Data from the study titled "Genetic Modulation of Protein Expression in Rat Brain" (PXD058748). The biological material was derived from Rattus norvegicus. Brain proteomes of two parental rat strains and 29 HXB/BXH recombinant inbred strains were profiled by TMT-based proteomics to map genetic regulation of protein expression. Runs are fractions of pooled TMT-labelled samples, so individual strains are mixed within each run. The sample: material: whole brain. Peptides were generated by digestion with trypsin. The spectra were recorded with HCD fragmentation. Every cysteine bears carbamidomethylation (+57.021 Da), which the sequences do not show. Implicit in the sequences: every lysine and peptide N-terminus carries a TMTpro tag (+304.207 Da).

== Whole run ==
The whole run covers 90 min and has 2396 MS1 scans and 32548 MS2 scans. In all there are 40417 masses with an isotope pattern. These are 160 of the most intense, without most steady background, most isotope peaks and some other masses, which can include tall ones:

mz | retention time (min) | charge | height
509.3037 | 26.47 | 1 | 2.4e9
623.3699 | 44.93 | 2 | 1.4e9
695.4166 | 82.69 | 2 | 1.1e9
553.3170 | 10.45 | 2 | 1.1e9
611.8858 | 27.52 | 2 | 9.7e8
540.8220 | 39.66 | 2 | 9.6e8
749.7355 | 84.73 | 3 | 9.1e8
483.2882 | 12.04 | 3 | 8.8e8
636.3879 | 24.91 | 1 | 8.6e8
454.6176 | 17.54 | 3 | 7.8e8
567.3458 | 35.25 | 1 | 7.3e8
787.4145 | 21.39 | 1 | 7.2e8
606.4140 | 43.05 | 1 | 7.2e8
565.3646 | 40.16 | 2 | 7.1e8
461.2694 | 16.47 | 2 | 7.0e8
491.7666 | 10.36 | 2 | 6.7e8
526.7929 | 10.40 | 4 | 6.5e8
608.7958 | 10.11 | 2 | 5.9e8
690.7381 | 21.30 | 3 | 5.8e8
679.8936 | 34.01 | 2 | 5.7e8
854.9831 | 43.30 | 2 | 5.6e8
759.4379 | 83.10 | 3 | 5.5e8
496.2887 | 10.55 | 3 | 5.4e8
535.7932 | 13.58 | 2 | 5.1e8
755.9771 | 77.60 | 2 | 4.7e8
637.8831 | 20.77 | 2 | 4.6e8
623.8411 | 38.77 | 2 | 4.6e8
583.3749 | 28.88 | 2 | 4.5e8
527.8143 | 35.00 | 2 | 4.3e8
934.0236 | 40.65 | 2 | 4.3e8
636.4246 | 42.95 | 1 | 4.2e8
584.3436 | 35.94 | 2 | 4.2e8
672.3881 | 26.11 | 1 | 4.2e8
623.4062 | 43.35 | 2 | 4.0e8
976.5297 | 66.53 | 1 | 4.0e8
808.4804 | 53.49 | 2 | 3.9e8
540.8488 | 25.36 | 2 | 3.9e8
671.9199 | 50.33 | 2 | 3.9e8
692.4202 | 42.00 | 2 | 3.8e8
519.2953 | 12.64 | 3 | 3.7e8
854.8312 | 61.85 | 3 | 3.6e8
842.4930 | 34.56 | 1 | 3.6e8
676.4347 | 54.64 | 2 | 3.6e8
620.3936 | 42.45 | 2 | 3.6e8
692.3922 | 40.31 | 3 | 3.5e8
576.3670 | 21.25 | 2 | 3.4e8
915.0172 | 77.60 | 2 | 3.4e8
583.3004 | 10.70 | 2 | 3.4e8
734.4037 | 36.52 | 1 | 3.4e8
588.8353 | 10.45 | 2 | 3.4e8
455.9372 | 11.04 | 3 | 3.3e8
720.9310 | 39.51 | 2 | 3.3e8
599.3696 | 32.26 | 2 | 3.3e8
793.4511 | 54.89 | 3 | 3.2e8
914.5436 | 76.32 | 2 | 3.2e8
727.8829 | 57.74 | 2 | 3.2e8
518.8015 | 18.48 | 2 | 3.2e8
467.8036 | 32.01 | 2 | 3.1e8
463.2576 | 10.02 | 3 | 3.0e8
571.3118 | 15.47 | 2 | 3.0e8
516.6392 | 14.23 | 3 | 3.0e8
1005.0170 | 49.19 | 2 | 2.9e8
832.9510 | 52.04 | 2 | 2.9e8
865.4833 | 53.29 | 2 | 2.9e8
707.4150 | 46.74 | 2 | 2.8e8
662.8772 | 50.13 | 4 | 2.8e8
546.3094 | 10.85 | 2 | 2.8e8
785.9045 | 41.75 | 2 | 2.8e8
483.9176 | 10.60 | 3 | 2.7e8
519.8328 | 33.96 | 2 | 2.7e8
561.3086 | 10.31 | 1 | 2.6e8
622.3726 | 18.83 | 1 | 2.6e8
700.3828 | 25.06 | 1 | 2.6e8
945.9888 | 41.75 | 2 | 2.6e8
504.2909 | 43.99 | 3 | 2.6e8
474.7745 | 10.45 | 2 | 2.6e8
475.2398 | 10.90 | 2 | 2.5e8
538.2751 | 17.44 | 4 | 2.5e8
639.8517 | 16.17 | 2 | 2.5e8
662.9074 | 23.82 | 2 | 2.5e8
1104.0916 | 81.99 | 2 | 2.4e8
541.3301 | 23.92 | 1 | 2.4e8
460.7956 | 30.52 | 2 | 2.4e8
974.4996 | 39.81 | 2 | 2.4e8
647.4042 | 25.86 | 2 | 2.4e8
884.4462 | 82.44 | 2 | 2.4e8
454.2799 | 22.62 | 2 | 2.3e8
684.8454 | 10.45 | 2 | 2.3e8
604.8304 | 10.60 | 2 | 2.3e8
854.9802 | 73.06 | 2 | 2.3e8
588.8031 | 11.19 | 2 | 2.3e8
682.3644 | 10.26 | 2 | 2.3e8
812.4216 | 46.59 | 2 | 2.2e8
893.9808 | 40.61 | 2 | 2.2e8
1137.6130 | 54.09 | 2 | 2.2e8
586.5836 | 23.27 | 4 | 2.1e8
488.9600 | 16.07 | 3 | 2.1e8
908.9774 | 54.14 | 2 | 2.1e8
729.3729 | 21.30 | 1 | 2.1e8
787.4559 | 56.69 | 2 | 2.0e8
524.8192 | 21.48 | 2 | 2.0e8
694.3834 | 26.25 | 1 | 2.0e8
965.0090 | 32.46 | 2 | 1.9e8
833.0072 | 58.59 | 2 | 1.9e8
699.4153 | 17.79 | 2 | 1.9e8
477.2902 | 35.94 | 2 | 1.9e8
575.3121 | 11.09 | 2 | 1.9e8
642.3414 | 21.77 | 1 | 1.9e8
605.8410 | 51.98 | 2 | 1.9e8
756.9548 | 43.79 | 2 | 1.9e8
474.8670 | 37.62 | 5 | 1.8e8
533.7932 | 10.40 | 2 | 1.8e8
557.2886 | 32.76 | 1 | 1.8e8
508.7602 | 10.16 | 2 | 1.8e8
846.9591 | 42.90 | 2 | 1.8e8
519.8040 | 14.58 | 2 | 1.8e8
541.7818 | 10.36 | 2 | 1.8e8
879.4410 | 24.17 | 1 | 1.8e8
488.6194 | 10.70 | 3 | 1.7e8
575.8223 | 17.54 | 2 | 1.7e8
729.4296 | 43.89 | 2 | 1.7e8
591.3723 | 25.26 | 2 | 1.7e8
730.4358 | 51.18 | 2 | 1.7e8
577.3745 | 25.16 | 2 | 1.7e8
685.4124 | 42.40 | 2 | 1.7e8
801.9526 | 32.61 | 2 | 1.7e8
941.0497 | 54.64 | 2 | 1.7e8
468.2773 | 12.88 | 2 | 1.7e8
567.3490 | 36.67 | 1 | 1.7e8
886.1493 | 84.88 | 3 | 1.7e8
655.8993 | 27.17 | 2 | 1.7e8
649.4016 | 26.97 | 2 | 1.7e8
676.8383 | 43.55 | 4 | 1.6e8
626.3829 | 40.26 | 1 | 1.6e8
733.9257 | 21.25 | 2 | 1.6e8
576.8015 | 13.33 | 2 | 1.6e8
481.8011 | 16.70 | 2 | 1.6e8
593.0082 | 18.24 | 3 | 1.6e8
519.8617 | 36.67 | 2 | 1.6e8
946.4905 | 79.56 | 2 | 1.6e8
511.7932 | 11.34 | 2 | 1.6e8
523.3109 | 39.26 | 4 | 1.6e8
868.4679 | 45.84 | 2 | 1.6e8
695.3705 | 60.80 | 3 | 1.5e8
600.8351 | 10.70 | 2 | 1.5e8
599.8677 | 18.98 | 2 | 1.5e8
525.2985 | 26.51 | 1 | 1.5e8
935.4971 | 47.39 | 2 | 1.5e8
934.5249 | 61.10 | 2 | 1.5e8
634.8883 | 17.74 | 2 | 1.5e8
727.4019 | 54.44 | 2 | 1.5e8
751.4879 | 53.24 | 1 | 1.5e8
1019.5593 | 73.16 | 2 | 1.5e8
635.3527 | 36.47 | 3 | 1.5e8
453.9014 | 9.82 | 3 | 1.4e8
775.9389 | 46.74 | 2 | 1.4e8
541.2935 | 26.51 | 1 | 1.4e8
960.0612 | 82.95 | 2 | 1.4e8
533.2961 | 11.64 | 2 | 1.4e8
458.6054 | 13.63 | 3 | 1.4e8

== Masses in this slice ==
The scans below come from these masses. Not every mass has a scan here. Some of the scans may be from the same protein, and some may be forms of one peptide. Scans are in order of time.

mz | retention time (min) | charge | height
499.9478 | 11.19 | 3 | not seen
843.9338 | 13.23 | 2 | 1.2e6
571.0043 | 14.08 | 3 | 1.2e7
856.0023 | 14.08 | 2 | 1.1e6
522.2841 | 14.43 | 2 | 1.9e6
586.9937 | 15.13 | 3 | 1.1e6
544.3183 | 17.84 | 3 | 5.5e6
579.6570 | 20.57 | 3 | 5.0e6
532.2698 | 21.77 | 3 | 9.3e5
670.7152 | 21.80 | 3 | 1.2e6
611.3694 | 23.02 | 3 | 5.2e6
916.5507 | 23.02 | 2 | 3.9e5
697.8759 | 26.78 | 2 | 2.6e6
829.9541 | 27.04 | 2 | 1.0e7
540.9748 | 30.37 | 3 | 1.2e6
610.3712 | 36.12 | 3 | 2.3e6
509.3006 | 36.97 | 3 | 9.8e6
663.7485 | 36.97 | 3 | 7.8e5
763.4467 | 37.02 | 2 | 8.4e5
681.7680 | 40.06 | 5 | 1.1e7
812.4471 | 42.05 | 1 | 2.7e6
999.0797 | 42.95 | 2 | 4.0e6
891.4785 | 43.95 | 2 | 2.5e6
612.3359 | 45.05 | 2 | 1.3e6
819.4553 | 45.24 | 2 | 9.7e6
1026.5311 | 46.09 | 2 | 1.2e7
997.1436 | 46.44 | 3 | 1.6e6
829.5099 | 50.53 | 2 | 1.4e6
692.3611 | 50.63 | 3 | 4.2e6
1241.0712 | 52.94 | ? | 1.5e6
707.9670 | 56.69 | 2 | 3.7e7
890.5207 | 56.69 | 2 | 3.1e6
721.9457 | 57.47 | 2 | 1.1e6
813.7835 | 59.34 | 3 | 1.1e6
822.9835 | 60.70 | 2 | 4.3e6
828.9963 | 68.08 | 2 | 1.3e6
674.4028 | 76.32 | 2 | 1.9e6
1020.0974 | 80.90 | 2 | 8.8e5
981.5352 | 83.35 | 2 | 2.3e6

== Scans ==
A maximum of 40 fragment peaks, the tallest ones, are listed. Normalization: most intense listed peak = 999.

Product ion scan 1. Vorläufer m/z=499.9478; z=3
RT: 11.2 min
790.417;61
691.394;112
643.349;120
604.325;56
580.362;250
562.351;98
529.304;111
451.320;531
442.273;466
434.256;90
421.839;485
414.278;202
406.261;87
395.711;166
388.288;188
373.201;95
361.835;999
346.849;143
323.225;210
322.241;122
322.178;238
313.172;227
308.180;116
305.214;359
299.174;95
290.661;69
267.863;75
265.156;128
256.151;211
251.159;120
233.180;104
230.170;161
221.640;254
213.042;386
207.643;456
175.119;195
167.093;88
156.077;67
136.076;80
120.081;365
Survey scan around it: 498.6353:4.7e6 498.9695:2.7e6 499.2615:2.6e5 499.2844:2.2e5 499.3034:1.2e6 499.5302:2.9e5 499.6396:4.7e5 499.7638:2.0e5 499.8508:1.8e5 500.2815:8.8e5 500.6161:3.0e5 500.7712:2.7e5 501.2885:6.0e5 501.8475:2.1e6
Likeliest peptide: HSNFQEK
Match probability: 99%
Source protein: SEC23-interacting protein (Sec23ip, A6IA18)
Assignments: y1 451.320, y2 580.362, b1 442.273, b1^2+ 221.640, b2 529.304, b2^2+ 265.156, b3 643.349, b3^2+ 322.178, b4 790.417, b4^2+ 395.711, y2-H2O 562.351, y3-NH3 691.394, b2-H2O^2+ 256.151, b3-H2O^2+ 313.172, a1 414.278, F immonium 120.081, whole tag 305.214

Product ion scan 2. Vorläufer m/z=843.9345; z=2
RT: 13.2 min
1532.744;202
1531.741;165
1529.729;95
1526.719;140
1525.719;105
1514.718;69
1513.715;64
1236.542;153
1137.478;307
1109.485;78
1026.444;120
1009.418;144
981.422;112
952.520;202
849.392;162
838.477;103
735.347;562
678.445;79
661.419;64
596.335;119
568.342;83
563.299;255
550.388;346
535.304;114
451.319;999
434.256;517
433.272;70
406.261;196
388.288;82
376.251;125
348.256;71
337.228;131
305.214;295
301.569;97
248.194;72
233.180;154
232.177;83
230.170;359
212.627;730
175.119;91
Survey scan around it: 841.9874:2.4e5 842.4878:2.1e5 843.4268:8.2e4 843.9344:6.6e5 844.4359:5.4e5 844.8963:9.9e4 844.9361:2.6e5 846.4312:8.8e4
Likeliest peptide: EEGDNCQVK
Match probability: 99%
Source protein: Cation-independent mannose-6-phosphate receptor (Igf2r, G3V824)
Assignments: y1 451.319, y2 550.388, y3 678.445, y4 838.477, y5 952.520, b1 434.256, b2 563.299, b4 735.347, b5 849.392, b6 1009.418, b7 1137.478, b8 1236.542, y3-NH3 661.419, a1 406.261, a2 535.304, a6 981.422, a7 1109.485, whole tag 305.214

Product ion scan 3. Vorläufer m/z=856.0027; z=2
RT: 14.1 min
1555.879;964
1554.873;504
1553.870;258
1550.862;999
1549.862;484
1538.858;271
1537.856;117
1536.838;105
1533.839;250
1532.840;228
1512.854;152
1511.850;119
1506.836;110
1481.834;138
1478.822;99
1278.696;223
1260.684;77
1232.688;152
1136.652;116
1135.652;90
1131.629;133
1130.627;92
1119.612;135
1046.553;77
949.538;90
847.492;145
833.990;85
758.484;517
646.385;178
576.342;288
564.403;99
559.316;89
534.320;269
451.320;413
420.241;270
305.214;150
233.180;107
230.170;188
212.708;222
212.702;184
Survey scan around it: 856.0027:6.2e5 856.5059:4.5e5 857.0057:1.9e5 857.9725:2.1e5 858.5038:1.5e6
Likeliest peptide: DRPTTGNTLK
Match probability: 99%
Source protein: Calcium uptake protein 1, mitochondrial (Micu1, Q6P6Q9)
Assignments: y1 451.320, y2 564.403, y8 1135.652, y9^2+ 646.385, b1 420.241, b2 576.342, b7 1046.553, b9 1260.684, b2-NH3 559.316, a9 1232.688, precursor-NH3^2+ 847.492, whole tag 305.214, y8 M+1 1136.652

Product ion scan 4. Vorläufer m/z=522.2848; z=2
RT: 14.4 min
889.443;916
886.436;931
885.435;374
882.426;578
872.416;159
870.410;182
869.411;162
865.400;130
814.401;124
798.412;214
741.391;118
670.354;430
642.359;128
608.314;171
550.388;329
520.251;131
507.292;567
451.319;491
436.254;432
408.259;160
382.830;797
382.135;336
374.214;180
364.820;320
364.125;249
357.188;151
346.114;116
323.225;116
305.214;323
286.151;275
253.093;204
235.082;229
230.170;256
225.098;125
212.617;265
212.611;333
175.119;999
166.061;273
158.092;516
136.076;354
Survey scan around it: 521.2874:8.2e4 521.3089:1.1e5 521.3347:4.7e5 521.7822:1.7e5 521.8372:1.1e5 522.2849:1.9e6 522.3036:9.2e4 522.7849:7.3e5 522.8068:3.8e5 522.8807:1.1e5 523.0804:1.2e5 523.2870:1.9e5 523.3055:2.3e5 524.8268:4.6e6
Likeliest peptide: MAYAGAR
Match probability: 99%
Source protein: Malate dehydrogenase, mitochondrial (Mdh2, P04636)
Assignments: y1 175.119, y4 374.214, y6 608.314, b1 436.254, b2 507.292, b3 670.354, b4 741.391, b5 798.412, y1-NH3 158.092, y3-NH3 286.151, y4-NH3 357.188, y5-NH3 520.251, a1 408.259, a3 642.359, Y immonium 136.076, whole tag 305.214

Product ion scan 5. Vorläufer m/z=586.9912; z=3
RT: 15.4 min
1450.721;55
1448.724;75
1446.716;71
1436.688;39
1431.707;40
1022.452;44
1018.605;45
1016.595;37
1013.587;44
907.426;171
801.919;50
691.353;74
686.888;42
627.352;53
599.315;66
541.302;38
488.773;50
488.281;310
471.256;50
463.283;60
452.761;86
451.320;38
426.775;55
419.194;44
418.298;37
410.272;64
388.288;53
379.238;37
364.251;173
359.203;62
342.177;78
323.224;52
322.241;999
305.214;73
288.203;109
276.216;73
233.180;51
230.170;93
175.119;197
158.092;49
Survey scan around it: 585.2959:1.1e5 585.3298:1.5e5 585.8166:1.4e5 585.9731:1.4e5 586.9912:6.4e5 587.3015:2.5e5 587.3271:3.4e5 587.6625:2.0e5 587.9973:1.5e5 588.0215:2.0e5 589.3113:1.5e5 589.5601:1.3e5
Likeliest peptide: KDSEQGFPSR
Match probability: 99%
Source protein: Protein piccolo (Pclo, Q9JKS6)
Assignments: y1 175.119, y3 359.203, y6 691.353, y8 907.426, y9 1022.452, b2^2+ 426.775, b6^2+ 627.352, y1-NH3 158.092, y3-NH3 342.177, whole tag 305.214

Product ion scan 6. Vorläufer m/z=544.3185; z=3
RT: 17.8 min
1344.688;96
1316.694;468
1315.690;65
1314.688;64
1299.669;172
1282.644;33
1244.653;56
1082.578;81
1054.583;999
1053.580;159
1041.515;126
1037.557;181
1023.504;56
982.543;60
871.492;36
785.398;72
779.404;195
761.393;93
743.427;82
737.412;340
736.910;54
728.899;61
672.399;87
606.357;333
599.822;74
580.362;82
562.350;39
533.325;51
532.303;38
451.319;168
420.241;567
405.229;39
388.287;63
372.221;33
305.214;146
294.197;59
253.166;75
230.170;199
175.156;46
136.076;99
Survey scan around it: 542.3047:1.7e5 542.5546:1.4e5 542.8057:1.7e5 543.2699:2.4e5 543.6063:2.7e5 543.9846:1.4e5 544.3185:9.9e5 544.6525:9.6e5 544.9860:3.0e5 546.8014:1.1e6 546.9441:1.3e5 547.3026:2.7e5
Likeliest peptide: DIRAQYEK
Match probability: 99%
Source protein: Neurofilament light polypeptide (Nefl, P19527)
Assignments: y1 451.319, y2 580.362, y3 743.427, y3^2+ 372.221, y4 871.492, y7^2+ 606.357, b1 420.241, b2 533.325, y2-H2O 562.350, b3-NH3 672.399, Y immonium 136.076, whole tag 305.214

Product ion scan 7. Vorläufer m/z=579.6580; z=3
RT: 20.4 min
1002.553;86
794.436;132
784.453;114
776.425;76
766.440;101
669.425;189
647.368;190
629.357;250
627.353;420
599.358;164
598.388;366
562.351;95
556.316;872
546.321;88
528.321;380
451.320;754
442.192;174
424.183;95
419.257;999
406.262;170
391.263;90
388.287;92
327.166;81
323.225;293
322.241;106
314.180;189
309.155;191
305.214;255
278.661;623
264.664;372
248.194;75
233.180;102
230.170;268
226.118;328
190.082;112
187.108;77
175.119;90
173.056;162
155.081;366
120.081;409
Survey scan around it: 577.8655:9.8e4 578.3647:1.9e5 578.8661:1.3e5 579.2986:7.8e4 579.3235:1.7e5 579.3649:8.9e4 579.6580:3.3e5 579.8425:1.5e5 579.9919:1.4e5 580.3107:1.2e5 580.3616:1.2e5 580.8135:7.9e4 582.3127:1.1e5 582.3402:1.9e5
Likeliest peptide: NHAPGATDAFK
Match probability: 99%
Source protein: DnaJ homolog subfamily B member 14 (Dnajb14, A6HW09)
Assignments: y1 451.320, y2 598.388, y3 669.425, y4 784.453, b1 419.257, b2 556.316, b2^2+ 278.661, b3 627.353, b3^2+ 314.180, y4-H2O 766.440, a1 391.263, a2 528.321, a3 599.358, PG internal 155.081, APG internal 226.118, PGAT internal 327.166, PGATD internal 442.192, F immonium 120.081, whole tag 305.214

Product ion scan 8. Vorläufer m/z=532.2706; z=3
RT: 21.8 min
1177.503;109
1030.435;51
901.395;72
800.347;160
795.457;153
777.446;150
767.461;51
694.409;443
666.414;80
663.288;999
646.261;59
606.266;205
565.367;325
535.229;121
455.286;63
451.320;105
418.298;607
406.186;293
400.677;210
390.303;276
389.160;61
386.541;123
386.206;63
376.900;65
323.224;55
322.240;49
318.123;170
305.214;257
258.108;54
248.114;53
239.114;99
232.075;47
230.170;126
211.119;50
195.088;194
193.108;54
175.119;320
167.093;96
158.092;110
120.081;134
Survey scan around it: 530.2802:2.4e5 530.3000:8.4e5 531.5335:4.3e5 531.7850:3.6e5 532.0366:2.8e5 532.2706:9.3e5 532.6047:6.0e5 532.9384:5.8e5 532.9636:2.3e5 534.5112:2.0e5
Likeliest peptide: IFETHGAEACR
Match probability: 99%
Source protein: Isoform L of Band 4.1-like protein 1 (Epb41l1, Q9WTP0-2) (or a close relative)
Assignments: y1 175.119, y3 406.186, y4 535.229, y5 606.266, y6 663.288, y7 800.347, y7^2+ 400.677, y8 901.395, y9 1030.435, y10 1177.503, b1 418.298, b2 565.367, b3 694.409, b4 795.457, y1-NH3 158.092, y2-NH3 318.123, y3-NH3 389.160, y6-NH3 646.261, b4-H2O 777.446, a1 390.303, a3 666.414, a4 767.461, HG-CO internal 167.093, HG internal 195.088, TH-CO internal 211.119, AC internal 232.075, TH internal 239.114, GAE internal 258.108, F immonium 120.081, whole tag 305.214

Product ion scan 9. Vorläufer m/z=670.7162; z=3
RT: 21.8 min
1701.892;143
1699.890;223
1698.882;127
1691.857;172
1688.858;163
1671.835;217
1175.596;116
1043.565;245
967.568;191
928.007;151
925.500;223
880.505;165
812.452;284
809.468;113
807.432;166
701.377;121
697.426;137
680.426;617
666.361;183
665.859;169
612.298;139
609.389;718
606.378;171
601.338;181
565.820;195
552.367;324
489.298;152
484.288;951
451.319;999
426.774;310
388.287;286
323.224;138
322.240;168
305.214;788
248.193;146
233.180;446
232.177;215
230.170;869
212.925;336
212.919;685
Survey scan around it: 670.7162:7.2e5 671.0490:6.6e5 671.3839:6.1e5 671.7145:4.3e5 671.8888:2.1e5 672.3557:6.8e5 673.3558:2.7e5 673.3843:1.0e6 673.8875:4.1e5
Likeliest peptide: KDDYAEAGTK
Match probability: 99%
Source protein: Leucine-rich repeat transmembrane protein FLRT3 (Flrt3, B1H234)
Assignments: y1 451.319, y2 552.367, y3 609.389, y4 680.426, y5 809.468, y6 880.505, y7 1043.565, b2^2+ 426.774, b3 967.568, b3^2+ 484.288, b4^2+ 565.820, b5^2+ 601.338, b6^2+ 665.859, b7^2+ 701.377, whole tag 305.214, b6^2+ M+1 666.361

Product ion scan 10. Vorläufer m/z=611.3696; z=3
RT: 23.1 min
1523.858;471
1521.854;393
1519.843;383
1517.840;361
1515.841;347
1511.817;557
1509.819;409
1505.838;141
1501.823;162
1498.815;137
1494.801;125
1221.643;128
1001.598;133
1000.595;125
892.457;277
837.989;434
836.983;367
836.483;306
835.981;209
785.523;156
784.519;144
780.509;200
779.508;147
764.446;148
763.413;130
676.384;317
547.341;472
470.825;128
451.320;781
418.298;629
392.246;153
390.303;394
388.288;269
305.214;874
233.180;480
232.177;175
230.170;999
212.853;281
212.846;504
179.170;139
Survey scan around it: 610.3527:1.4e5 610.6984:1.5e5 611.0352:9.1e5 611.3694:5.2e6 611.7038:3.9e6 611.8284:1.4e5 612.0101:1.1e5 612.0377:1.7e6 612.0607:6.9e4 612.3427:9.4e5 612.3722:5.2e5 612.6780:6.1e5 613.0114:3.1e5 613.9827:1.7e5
Likeliest peptide: LEESEGKK
Match probability: 98%
Source protein: Protein piccolo (Pclo, Q9JKS6)
Assignments: y1 451.320, y3^2+ 470.825, b1 418.298, b2 547.341, b3 676.384, b4 763.413, b5 892.457, a1 390.303, whole tag 305.214

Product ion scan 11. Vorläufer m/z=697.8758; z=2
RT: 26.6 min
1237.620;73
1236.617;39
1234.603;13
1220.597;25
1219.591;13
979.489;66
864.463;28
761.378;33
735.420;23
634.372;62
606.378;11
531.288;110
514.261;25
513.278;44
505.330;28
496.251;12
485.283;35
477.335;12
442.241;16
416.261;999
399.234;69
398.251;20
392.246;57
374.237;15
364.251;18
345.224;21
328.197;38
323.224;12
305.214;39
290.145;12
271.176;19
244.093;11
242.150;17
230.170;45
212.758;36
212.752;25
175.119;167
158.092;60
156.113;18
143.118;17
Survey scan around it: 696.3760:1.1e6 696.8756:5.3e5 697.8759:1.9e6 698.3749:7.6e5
Likeliest peptide: SLETELQDR
Match probability: 99%
Source protein: RIKEN cDNA A630001G21 gene like (A630001G21Rikl, D4ACI5)
Assignments: y1 175.119, y2 290.145, y4 531.288, y6 761.378, b1 392.246, b2 505.330, b3 634.372, b4 735.420, b5 864.463, y1-NH3 158.092, y4-H2O 513.278, y4-NH3 514.261, a1 364.251, a2 477.335, a3 606.378, whole tag 305.214

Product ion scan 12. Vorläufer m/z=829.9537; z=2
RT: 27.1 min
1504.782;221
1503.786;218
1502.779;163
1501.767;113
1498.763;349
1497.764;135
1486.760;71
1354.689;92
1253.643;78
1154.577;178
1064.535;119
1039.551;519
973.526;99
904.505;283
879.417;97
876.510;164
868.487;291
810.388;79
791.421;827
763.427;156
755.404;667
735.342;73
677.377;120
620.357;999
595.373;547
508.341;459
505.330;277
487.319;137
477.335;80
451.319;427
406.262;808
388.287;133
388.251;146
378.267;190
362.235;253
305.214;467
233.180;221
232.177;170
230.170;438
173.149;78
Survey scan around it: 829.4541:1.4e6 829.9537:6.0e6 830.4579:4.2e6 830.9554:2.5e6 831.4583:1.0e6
Likeliest peptide: TVDGNVNGM(ox)K
Match probability: 98%
Source protein: Bridge-like lipid transfer protein family member 1 (Bltp1, F1LVK0)
Assignments: y1 451.319, y5 868.487, y7 1039.551, y8 1154.577, y9 1253.643, b1 406.262, b2 505.330, b3 620.357, b4 677.377, b5 791.421, b2-H2O 487.319, a1 378.267, a2 477.335, a5 763.427, whole tag 305.214

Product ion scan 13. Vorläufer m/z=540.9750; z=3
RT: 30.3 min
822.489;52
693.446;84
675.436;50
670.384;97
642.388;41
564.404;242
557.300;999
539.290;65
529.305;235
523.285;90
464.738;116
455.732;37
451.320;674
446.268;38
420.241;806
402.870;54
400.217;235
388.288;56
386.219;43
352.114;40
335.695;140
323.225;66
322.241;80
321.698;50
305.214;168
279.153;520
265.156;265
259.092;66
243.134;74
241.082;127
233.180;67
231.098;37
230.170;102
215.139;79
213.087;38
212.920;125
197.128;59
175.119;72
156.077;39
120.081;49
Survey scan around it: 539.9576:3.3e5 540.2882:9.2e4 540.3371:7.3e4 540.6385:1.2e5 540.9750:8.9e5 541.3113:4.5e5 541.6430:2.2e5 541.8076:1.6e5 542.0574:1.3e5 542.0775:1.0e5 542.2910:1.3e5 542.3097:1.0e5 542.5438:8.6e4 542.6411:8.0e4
Likeliest peptide: DHLEEEIK
Match probability: 99%
Source protein: Thyroid hormone receptor interactor 11 (Trip11, A0A8I5ZKA2)
Assignments: y1 451.320, y2 564.404, y3 693.446, y4 822.489, b1 420.241, b2 557.300, b2^2+ 279.153, b3 670.384, b3^2+ 335.695, b4^2+ 400.217, b5^2+ 464.738, y3-H2O 675.436, b2-H2O 539.290, b5-H2O^2+ 455.732, a2 529.305, a3 642.388, LE-CO internal 215.139, EE-CO internal 231.098, EE-H2O internal 241.082, LE internal 243.134, EE internal 259.092, whole tag 305.214

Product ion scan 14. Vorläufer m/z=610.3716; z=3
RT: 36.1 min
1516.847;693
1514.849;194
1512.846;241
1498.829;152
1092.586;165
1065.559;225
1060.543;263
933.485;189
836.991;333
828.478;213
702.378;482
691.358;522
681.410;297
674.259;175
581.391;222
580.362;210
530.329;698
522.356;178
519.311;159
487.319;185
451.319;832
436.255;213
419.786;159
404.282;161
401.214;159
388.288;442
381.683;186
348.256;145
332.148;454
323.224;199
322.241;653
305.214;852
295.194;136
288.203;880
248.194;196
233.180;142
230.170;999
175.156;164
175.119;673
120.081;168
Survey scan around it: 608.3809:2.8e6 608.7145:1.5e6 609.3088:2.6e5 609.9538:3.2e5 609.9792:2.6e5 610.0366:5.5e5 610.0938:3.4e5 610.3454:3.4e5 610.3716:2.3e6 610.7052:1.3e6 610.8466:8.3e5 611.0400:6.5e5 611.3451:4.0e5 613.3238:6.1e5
Likeliest peptide: KTYFTEK
Match probability: 99%
Source protein: Neuronal calcium sensor 1 (Ncs1, P62168)
Assignments: y1 451.319, y2 580.362, y3 681.410, y4 828.478, y6 1092.586, b2^2+ 419.786, F immonium 120.081, whole tag 305.214

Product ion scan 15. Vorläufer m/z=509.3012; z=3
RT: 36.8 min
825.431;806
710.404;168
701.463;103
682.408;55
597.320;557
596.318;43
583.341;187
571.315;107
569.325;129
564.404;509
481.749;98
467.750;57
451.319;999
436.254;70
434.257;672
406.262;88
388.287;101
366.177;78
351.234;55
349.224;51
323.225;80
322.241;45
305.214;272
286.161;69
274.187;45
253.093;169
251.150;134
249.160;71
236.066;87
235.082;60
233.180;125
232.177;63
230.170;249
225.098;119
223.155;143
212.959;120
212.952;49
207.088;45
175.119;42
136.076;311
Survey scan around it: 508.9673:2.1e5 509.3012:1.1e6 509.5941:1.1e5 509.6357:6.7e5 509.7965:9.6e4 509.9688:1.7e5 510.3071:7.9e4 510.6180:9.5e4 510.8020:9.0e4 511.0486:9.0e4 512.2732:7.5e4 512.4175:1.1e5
Likeliest peptide: EYIDHLK
Match probability: 99%
Source protein: Splicing factor, arginine/serine-rich 14 (Predicted) (Sugp2, A6KA71)
Assignments: y1 451.319, y2 564.404, y3 701.463, y3^2+ 351.234, b1 434.257, b2 597.320, b3 710.404, b4 825.431, b5^2+ 481.749, a1 406.262, a2 569.325, a3 682.408, HL-CO internal 223.155, DH-CO internal 225.098, HL internal 251.150, DH internal 253.093, IDH internal 366.177, Y immonium 136.076, whole tag 305.214

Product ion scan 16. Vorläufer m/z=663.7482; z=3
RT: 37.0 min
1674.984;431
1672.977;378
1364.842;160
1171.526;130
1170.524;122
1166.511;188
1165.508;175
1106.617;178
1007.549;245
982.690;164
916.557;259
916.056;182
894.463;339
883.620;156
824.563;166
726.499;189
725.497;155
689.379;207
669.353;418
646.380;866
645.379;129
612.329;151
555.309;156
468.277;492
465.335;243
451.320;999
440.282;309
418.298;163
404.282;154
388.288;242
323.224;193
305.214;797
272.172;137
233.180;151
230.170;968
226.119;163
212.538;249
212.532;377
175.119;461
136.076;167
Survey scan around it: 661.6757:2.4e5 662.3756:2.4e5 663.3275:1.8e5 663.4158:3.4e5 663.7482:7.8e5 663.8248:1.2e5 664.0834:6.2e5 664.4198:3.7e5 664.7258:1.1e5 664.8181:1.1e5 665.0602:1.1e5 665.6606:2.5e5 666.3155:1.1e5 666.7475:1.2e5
Likeliest peptide: YSGGPQIVKK
Match probability: 99%
Source protein: Serine/threonine-protein phosphatase 2A 56 kDa regulatory subunit (Ppp2r5d, A0A8I6A6K6)
Assignments: y1 451.320, y2 883.620, y3 982.690, b1 468.277, b2 555.309, b3 612.329, b4 669.353, b6 894.463, b7 1007.549, b8 1106.617, a1 440.282, Y immonium 136.076, whole tag 305.214

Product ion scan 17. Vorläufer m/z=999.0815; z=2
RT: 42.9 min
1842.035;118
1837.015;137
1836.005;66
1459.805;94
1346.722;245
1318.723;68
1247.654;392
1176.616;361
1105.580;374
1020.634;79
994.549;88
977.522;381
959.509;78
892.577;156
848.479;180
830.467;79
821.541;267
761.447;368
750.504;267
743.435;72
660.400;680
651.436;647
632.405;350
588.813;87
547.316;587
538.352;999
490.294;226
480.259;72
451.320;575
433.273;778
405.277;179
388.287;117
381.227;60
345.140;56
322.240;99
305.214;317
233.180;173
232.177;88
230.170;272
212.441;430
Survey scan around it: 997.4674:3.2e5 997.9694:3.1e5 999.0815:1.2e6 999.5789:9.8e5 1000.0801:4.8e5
Likeliest peptide: QGGITSEQAAVISK
Match probability: 99%
Source protein: COMM domain-containing protein 1 (Commd1, A0ABK0LU39)
Assignments: y1 451.320, y2 538.352, y3 651.436, y4 750.504, y5 821.541, y6 892.577, y7 1020.634, b1 433.273, b2 490.294, b3 547.316, b4 660.400, b5 761.447, b6 848.479, b7 977.522, b8 1105.580, b9 1176.616, b10 1247.654, b11 1346.722, b12 1459.805, b5-H2O 743.435, b6-H2O 830.467, b7-H2O 959.509, a1 405.277, a4 632.405, a11 1318.723, SEQ internal 345.140, whole tag 305.214

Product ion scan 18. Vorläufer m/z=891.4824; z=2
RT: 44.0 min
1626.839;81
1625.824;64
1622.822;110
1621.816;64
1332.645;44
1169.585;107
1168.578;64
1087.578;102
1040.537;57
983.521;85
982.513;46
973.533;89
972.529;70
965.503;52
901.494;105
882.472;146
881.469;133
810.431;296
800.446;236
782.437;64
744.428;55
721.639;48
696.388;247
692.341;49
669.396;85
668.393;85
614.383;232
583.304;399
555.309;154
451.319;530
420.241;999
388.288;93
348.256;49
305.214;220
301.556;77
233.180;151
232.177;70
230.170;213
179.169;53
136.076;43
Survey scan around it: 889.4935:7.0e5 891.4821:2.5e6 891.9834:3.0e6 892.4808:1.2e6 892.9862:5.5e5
Likeliest peptide: DYLNATGEYK
Match probability: 99%
Source protein: Nicotinamide-nucleotide adenylyltransferase (Nmnat1, A0A8I6ANE3)
Assignments: y1 451.319, y2 614.383, y4 800.446, y5 901.494, y6 972.529, b1 420.241, b2 583.304, b3 696.388, b4 810.431, b5 881.469, b6 982.513, b8 1168.578, y4-H2O 782.437, a2 555.309, a3 668.393, precursor-H2O^2+ 882.472, Y immonium 136.076, whole tag 305.214

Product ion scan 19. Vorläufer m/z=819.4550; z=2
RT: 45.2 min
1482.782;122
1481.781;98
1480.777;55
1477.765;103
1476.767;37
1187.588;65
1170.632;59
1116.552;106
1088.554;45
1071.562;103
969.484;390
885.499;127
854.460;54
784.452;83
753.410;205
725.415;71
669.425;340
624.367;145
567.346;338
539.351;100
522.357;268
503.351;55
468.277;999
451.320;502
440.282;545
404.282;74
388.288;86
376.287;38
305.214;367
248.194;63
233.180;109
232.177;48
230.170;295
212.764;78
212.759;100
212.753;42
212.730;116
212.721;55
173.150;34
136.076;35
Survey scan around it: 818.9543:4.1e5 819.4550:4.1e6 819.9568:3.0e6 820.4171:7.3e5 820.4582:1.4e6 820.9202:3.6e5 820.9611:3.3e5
Likeliest peptide: YVGETDFAK
Match probability: 99%
Source protein: CAP-GLY domain containing linker protein 2 (Clip2, G3V949)
Assignments: y1 451.320, y2 522.357, y3 669.425, y4 784.452, y5 885.499, y7 1071.562, y8 1170.632, b1 468.277, b2 567.346, b3 624.367, b4 753.410, b5 854.460, b6 969.484, b7 1116.552, b8 1187.588, a1 440.282, a2 539.351, a4 725.415, a7 1088.554, Y immonium 136.076, whole tag 305.214

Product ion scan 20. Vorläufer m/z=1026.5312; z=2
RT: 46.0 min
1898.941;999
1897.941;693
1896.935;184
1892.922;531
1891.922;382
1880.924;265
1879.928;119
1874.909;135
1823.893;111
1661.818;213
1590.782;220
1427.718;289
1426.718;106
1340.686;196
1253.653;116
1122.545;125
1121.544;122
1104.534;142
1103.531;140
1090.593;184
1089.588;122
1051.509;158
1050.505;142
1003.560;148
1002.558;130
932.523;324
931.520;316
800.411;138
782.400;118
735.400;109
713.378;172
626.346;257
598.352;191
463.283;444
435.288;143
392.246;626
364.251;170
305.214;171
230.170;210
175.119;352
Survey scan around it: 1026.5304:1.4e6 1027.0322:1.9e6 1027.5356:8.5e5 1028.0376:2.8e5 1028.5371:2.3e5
Likeliest peptide: SAYSSYSAPVSSSLSVR
Match probability: 99%
Source protein: Neurofilament light polypeptide (Nefl, P19527)
Assignments: y1 175.119, y7 735.400, y9 931.520, y10 1002.558, y11 1089.588, y14 1426.718, b1 392.246, b2 463.283, b3 626.346, b4 713.378, b5 800.411, b7 1050.505, b8 1121.544, b5-H2O 782.400, b8-H2O 1103.531, a1 364.251, a2 435.288, a3 598.352, whole tag 305.214, y9 M+1 932.523, y10 M+1 1003.560, b7 M+1 1051.509, b8-H2O M+1 1104.534, b8 M+1 1122.545

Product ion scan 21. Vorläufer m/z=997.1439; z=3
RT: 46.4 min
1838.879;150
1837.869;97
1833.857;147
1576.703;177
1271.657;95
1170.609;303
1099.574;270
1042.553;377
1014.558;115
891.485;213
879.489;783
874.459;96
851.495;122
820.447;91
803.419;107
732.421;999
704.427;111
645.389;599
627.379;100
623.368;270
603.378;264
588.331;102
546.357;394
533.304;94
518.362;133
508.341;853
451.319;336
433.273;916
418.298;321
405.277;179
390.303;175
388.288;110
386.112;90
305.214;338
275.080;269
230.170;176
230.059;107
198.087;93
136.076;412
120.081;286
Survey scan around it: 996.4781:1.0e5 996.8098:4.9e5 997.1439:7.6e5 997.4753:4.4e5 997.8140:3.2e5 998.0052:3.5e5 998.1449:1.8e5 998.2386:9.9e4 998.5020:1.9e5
Likeliest peptide: QIGEFYGATECNCSIANM(ox)DGK
Match probability: 90%
Source protein: Long-chain fatty acid transport protein 1 (Slc27a1, P97849)
Assignments: y1 451.319, y2 508.341, y3 623.368, b1 433.273, b2 546.357, b3 603.378, b4 732.421, b5 879.489, b6 1042.553, b7 1099.574, b8 1170.609, b9 1271.657, y5-CH4SO 820.447, y6-CH4SO 891.485, a1 405.277, a2 518.362, a4 704.427, a5 851.495, a6 1014.558, CN internal 275.080, F immonium 120.081, Y immonium 136.076, whole tag 305.214

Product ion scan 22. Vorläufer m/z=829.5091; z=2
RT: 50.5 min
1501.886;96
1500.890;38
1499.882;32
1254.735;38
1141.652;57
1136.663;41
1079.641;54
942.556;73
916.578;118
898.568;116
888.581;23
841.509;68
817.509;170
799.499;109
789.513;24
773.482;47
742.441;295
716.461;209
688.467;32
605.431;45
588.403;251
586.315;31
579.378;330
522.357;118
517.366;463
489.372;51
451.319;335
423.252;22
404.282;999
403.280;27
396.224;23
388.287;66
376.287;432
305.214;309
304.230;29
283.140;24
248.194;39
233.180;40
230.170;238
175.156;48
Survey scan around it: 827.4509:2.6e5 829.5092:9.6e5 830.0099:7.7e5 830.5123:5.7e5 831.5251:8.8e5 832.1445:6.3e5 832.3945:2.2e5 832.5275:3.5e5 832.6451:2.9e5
Likeliest peptide: VIAQTVYGAK
Match probability: 99%
Source protein: Monofunctional C1-tetrahydrofolate synthase, mitochondrial (Mthfd1l, B2GUZ3)
Assignments: y1 451.319, y2 522.357, y3 579.378, y4 742.441, y5 841.509, y6 942.556, y8 1141.652, y9 1254.735, b1 404.282, b2 517.366, b3 588.403, b4 716.461, b5 817.509, b6 916.578, b7 1079.641, b8 1136.663, b5-H2O 799.499, b6-H2O 898.568, a1 376.287, a2 489.372, a4 688.467, a5 789.513, a6 888.581, whole tag 305.214

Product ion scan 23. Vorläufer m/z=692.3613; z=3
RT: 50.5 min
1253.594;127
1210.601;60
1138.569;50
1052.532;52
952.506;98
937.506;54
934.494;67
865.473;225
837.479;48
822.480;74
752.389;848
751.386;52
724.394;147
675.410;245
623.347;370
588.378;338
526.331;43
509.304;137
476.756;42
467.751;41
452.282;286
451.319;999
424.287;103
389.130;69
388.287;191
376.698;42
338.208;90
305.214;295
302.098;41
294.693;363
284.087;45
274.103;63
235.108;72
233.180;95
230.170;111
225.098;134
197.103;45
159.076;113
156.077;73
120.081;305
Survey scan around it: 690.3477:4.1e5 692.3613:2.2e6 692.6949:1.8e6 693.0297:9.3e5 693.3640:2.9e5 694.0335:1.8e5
Likeliest peptide: FGNELSADDFSHK
Match probability: 99%
Source protein: 1-phosphatidylinositol 4,5-bisphosphate phosphodiesterase beta-4 (Plcb4, Q9QW07)
Assignments: y1 451.319, y2 588.378, y2^2+ 294.693, y3 675.410, y3^2+ 338.208, y4 822.480, y5 937.506, y6 1052.532, y8 1210.601, b1 452.282, b2 509.304, b3 623.347, b4 752.389, b5 865.473, b6 952.506, b8 1138.569, b9 1253.594, b6-H2O 934.494, a1 424.287, a4 724.394, a5 837.479, SA internal 159.076, SH-CO internal 197.103, SH internal 225.098, FS internal 235.108, SAD internal 274.103, ADD internal 302.098, SADD internal 389.130, F immonium 120.081, whole tag 305.214

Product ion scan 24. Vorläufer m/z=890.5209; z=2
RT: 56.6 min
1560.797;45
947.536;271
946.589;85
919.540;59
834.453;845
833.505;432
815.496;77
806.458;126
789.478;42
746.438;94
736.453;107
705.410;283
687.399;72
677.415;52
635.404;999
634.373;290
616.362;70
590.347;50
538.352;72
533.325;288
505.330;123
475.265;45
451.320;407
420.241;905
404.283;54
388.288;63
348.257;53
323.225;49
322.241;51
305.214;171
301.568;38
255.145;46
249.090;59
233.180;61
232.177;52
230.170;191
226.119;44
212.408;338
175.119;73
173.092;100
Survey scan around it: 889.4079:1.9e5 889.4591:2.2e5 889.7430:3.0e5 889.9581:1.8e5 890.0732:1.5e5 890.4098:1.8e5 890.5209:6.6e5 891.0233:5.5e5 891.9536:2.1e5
Likeliest peptide: DITAELPTPSK
Match probability: 99%
Source protein: Aftiphilin (Aftph, A0A8I5ZX25)
Assignments: y1 451.320, y2 538.352, y3 635.404, y4 736.453, y5 833.505, y6 946.589, b1 420.241, b2 533.325, b3 634.373, b4 705.410, b5 834.453, b6 947.536, y5-H2O 815.496, b3-H2O 616.362, b4-H2O 687.399, a2 505.330, a4 677.415, a5 806.458, a6 919.540, TA internal 173.092, whole tag 305.214

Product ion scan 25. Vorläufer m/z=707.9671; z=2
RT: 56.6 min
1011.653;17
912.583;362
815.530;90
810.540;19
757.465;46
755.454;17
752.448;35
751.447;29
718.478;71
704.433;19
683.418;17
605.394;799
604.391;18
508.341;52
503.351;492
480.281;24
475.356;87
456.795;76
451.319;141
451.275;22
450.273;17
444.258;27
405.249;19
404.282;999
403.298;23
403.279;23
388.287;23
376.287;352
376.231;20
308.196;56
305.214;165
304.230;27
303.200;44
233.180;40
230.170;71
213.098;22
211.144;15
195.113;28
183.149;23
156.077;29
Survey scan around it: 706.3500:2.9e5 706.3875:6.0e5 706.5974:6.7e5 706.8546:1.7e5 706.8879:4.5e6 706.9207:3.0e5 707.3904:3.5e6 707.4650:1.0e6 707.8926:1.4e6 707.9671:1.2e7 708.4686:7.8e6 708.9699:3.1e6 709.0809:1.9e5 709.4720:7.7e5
Likeliest peptide: no peptide assigned

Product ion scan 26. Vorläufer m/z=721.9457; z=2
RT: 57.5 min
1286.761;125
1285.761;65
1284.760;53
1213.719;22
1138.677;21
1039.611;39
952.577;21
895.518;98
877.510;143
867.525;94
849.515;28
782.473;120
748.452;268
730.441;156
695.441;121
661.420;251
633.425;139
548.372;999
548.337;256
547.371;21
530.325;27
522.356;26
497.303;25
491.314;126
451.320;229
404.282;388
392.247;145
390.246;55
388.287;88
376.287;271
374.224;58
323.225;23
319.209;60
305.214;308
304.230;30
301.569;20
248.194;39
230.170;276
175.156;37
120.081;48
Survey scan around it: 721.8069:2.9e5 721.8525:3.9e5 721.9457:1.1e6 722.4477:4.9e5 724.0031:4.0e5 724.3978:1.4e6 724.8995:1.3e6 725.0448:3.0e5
Likeliest peptide: VSGISFPK
Match probability: 99%
Source protein: Threonine--tRNA ligase, mitochondrial (Tars2, Q68FW7)
Assignments: y1 451.320, y2 548.372, y3 695.441, y4 782.473, y6 952.577, y7 1039.611, b1 404.282, b2 491.314, b3 548.337, b4 661.420, b5 748.452, b6 895.518, b3-H2O 530.325, b5-H2O 730.441, b6-H2O 877.510, a1 376.287, a4 633.425, a6 867.525, F immonium 120.081, whole tag 305.214

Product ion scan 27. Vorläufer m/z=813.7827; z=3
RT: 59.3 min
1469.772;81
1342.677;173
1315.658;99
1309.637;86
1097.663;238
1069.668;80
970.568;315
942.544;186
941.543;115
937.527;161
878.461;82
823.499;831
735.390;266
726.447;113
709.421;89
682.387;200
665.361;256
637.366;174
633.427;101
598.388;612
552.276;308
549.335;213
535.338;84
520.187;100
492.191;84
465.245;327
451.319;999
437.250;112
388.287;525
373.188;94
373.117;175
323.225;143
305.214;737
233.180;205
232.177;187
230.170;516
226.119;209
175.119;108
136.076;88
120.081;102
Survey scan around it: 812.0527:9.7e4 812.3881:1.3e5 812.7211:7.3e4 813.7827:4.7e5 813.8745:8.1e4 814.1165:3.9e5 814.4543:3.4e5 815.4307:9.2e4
Likeliest peptide: CSLKPCDFPQFK
Match probability: 99%
Source protein: Complement factor H (Cfh, Q91YB6)
Assignments: y1 451.319, y2 598.388, y3 726.447, y4 823.499, y5 970.568, y8 1342.677, b1 465.245, b2 552.276, b3 665.361, b4 1097.663, b4^2+ 549.335, b7 1469.772, b7^2+ 735.390, y3-NH3 709.421, a1 437.250, a3 637.366, a4 1069.668, PQ internal 226.119, PCD internal 373.117, FPQ internal 373.188, PCDF internal 520.187, SLK internal 633.427, F immonium 120.081, whole tag 305.214

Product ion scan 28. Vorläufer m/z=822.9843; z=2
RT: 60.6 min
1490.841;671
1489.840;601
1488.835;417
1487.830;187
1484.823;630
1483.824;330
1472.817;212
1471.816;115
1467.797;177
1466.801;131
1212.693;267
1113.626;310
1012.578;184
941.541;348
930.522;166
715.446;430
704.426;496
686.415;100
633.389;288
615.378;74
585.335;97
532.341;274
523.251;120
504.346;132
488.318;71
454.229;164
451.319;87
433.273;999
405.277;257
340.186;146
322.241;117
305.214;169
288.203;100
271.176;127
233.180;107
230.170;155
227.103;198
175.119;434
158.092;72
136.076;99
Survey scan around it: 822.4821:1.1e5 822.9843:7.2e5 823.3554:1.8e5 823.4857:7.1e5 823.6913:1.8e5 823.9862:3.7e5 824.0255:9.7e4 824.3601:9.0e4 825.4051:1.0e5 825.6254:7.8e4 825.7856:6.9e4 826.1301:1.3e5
Likeliest peptide: QVTAPELNSIIR
Match probability: 99%
Source protein: TLE family member 5 (Tle5, P63003)
Assignments: y1 175.119, y2 288.203, y4 488.318, y6 715.446, y8 941.541, y9 1012.578, y10 1113.626, y11 1212.693, b1 433.273, b2 532.341, b3 633.389, b4 704.426, b6 930.522, y1-NH3 158.092, y2-NH3 271.176, y5-NH3 585.335, b3-H2O 615.378, b4-H2O 686.415, a1 405.277, a2 504.346, PE internal 227.103, PEL internal 340.186, PELN internal 454.229, whole tag 305.214

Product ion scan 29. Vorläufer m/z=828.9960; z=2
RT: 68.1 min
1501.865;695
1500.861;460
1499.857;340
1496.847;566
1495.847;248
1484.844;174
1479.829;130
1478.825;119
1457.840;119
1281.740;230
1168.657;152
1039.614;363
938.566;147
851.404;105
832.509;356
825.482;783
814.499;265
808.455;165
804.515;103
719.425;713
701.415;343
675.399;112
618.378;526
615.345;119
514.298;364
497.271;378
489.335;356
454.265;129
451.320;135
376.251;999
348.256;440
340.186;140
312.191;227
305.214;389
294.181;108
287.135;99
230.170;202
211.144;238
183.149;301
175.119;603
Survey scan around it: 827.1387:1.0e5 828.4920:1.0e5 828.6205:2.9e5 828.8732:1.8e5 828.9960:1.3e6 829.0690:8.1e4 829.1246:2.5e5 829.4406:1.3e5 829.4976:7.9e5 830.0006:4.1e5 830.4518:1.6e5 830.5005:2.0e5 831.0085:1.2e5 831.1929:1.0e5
Likeliest peptide: ALETIPITPIER
Match probability: 99%
Source protein: Bridge-like lipid transfer protein family member 1 (Bltp1, F1LVK0)
Assignments: y1 175.119, y4 514.298, y5 615.345, y7 825.482, y8 938.566, y9 1039.614, y10 1168.657, y11 1281.740, b1 376.251, b2 489.335, b3 618.378, b4 719.425, b5 832.509, y2-NH3 287.135, y4-NH3 497.271, y7-NH3 808.455, b4-H2O 701.415, b5-H2O 814.499, a1 348.256, a5 804.515, IP-CO internal 183.149, IP internal 211.144, TIP-H2O internal 294.181, TIP internal 312.191, PIE internal 340.186, whole tag 305.214

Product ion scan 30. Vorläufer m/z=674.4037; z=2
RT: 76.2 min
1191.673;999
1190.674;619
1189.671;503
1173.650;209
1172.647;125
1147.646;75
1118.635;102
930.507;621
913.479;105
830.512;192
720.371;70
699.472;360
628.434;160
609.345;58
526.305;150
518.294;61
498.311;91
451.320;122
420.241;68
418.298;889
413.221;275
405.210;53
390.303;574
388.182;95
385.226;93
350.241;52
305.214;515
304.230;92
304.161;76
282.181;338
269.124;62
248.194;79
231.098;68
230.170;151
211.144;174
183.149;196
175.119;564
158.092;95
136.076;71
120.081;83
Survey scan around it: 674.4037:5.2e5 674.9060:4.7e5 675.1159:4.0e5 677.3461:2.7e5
Likeliest peptide: LPLAMLTER
Match probability: 99%
Source protein: Spectrin, beta, non-erythrocytic 4 (Sptbn4, A0A0G2K677)
Assignments: y1 175.119, y2 304.161, y3 405.210, y4 518.294, y6 720.371, y8 930.507, b1 418.298, b3 628.434, b4 699.472, b5 830.512, y1-NH3 158.092, y3-NH3 388.182, y8-NH3 913.479, a1 390.303, PL-CO internal 183.149, PL internal 211.144, TE internal 231.098, PLA internal 282.181, PLAM internal 413.221, PLAML internal 526.305, whole tag 305.214

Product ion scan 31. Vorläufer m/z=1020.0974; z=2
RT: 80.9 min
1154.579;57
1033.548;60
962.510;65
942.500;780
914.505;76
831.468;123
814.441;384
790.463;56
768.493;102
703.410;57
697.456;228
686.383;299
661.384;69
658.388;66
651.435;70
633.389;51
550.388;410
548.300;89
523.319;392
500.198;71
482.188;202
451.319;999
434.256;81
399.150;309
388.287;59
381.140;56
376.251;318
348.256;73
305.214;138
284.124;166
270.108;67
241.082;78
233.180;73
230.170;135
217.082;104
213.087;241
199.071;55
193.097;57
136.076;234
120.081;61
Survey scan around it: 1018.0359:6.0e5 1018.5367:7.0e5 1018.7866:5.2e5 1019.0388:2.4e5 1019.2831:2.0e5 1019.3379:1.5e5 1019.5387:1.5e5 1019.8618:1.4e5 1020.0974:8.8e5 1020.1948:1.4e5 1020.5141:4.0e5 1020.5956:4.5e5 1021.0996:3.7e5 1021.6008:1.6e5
Likeliest peptide: ENITAEALELSLK
Match probability: 99%
Source protein: Inter-alpha-trypsin inhibitor heavy chain H3 (Itih3, Q63416)
Assignments: y1 451.319, y3 651.435, b1 434.256, b2 548.300, b3 661.384, b6 962.510, b7 1033.548, a3 633.389, whole tag 305.214

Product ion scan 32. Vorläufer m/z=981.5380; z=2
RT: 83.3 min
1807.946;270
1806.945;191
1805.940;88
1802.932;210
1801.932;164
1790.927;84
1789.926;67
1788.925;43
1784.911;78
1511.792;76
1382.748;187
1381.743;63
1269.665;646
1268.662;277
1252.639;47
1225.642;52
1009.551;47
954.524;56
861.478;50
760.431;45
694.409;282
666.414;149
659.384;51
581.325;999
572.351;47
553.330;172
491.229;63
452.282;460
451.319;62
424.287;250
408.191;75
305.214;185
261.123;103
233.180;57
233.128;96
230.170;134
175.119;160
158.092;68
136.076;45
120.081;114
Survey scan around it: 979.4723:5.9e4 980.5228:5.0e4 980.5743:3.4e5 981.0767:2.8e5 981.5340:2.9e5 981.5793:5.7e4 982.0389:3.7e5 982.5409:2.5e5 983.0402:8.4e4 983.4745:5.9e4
Likeliest peptide: FEIPYFTTSGIQVR
Match probability: 99%
Source protein: AP-1 complex subunit mu-1 (Ap1m1, Q32Q06)
Assignments: y1 175.119, y5 572.351, y6 659.384, y7 760.431, y8 861.478, y11 1268.662, y12 1381.743, b1 452.282, b2 581.325, b3 694.409, b5 954.524, y1-NH3 158.092, a1 424.287, a2 553.330, a3 666.414, PY-CO internal 233.128, PY internal 261.123, PYF internal 408.191, F immonium 120.081, Y immonium 136.076, whole tag 305.214

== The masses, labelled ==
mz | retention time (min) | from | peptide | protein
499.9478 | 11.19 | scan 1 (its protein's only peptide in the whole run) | HSNFQEK | Sec23ip (rests on one peptide)
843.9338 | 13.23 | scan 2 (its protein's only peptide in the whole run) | EEGDNCQVK | Igf2r (rests on one peptide)
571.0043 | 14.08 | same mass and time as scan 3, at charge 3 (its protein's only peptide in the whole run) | DRPTTGNTLK | Micu1 (rests on one peptide)
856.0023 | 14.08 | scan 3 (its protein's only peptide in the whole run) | DRPTTGNTLK | Micu1 (rests on one peptide)
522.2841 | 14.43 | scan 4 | MAYAGAR | Mdh2
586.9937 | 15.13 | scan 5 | KDSEQGFPSR | Pclo
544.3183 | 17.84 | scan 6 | DIRAQYEK | Nefl
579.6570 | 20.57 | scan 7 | NHAPGATDAFK | Dnajb14
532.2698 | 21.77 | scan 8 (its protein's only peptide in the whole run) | IFETHGAEACR | Epb41l1 (or a close relative) (rests on one peptide)
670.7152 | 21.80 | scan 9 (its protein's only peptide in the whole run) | KDDYAEAGTK | Flrt3 (rests on one peptide)
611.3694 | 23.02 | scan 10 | LEESEGKK | Pclo
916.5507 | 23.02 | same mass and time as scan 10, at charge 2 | LEESEGKK | Pclo
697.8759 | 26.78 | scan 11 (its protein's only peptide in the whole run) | SLETELQDR | RIKEN cDNA A630001G21 gene like (D4ACI5) (rests on one peptide)
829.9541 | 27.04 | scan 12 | TVDGNVNGM(ox)K | Bltp1
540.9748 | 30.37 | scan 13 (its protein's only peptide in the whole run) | DHLEEEIK | Trip11 (rests on one peptide)
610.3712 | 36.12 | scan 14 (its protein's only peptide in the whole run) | KTYFTEK | Ncs1 (rests on one peptide)
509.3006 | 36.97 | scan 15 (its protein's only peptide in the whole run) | EYIDHLK | Sugp2 (rests on one peptide)
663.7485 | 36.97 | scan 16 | YSGGPQIVKK | Ppp2r5d
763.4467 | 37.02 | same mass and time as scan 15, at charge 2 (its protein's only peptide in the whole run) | EYIDHLK | Sugp2 (rests on one peptide)
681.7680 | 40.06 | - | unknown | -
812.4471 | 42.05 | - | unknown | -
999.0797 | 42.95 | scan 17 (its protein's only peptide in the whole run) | QGGITSEQAAVISK | Commd1 (rests on one peptide)
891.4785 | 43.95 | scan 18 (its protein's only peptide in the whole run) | DYLNATGEYK | Nmnat1 (rests on one peptide)
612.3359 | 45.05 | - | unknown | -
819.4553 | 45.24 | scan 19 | YVGETDFAK | Clip2
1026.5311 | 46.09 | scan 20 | SAYSSYSAPVSSSLSVR | Nefl
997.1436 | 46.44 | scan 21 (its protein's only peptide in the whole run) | QIGEFYGATECNCSIANM(ox)DGK | Slc27a1 (rests on one peptide)
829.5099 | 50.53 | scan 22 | VIAQTVYGAK | Mthfd1l
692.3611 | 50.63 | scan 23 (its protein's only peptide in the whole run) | FGNELSADDFSHK | Plcb4 (rests on one peptide)
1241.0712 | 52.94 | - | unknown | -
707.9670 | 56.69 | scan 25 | unknown | -
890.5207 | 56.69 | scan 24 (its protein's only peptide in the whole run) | DITAELPTPSK | Aftph (rests on one peptide)
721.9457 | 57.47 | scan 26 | VSGISFPK | Tars2
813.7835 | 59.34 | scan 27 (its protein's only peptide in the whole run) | CSLKPCDFPQFK | Cfh (rests on one peptide)
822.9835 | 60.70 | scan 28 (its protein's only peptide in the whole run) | QVTAPELNSIIR | Tle5 (rests on one peptide)
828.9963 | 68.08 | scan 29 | ALETIPITPIER | Bltp1
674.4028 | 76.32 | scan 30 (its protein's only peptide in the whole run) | LPLAMLTER | Sptbn4 (rests on one peptide)
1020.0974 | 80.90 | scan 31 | ENITAEALELSLK | Itih3
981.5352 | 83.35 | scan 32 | FEIPYFTTSGIQVR | Ap1m1

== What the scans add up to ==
- Scans 5 and 10: 2 peptides of Protein piccolo (Pclo, Q9JKS6). These scans cover residues 1143-1150 and 1428-1437 of its 5085 residues.
- Scans 6 and 20: 2 peptides of Neurofilament light polypeptide (Nefl, P19527). These scans cover residues 38-54 and 261-268 of its 542 residues.
- Scans 12 and 29: 2 peptides of Bridge-like lipid transfer protein family member 1 (Bltp1, F1LVK0). These scans cover residues 1189-1198 and 4025-4036 of its 5042 residues.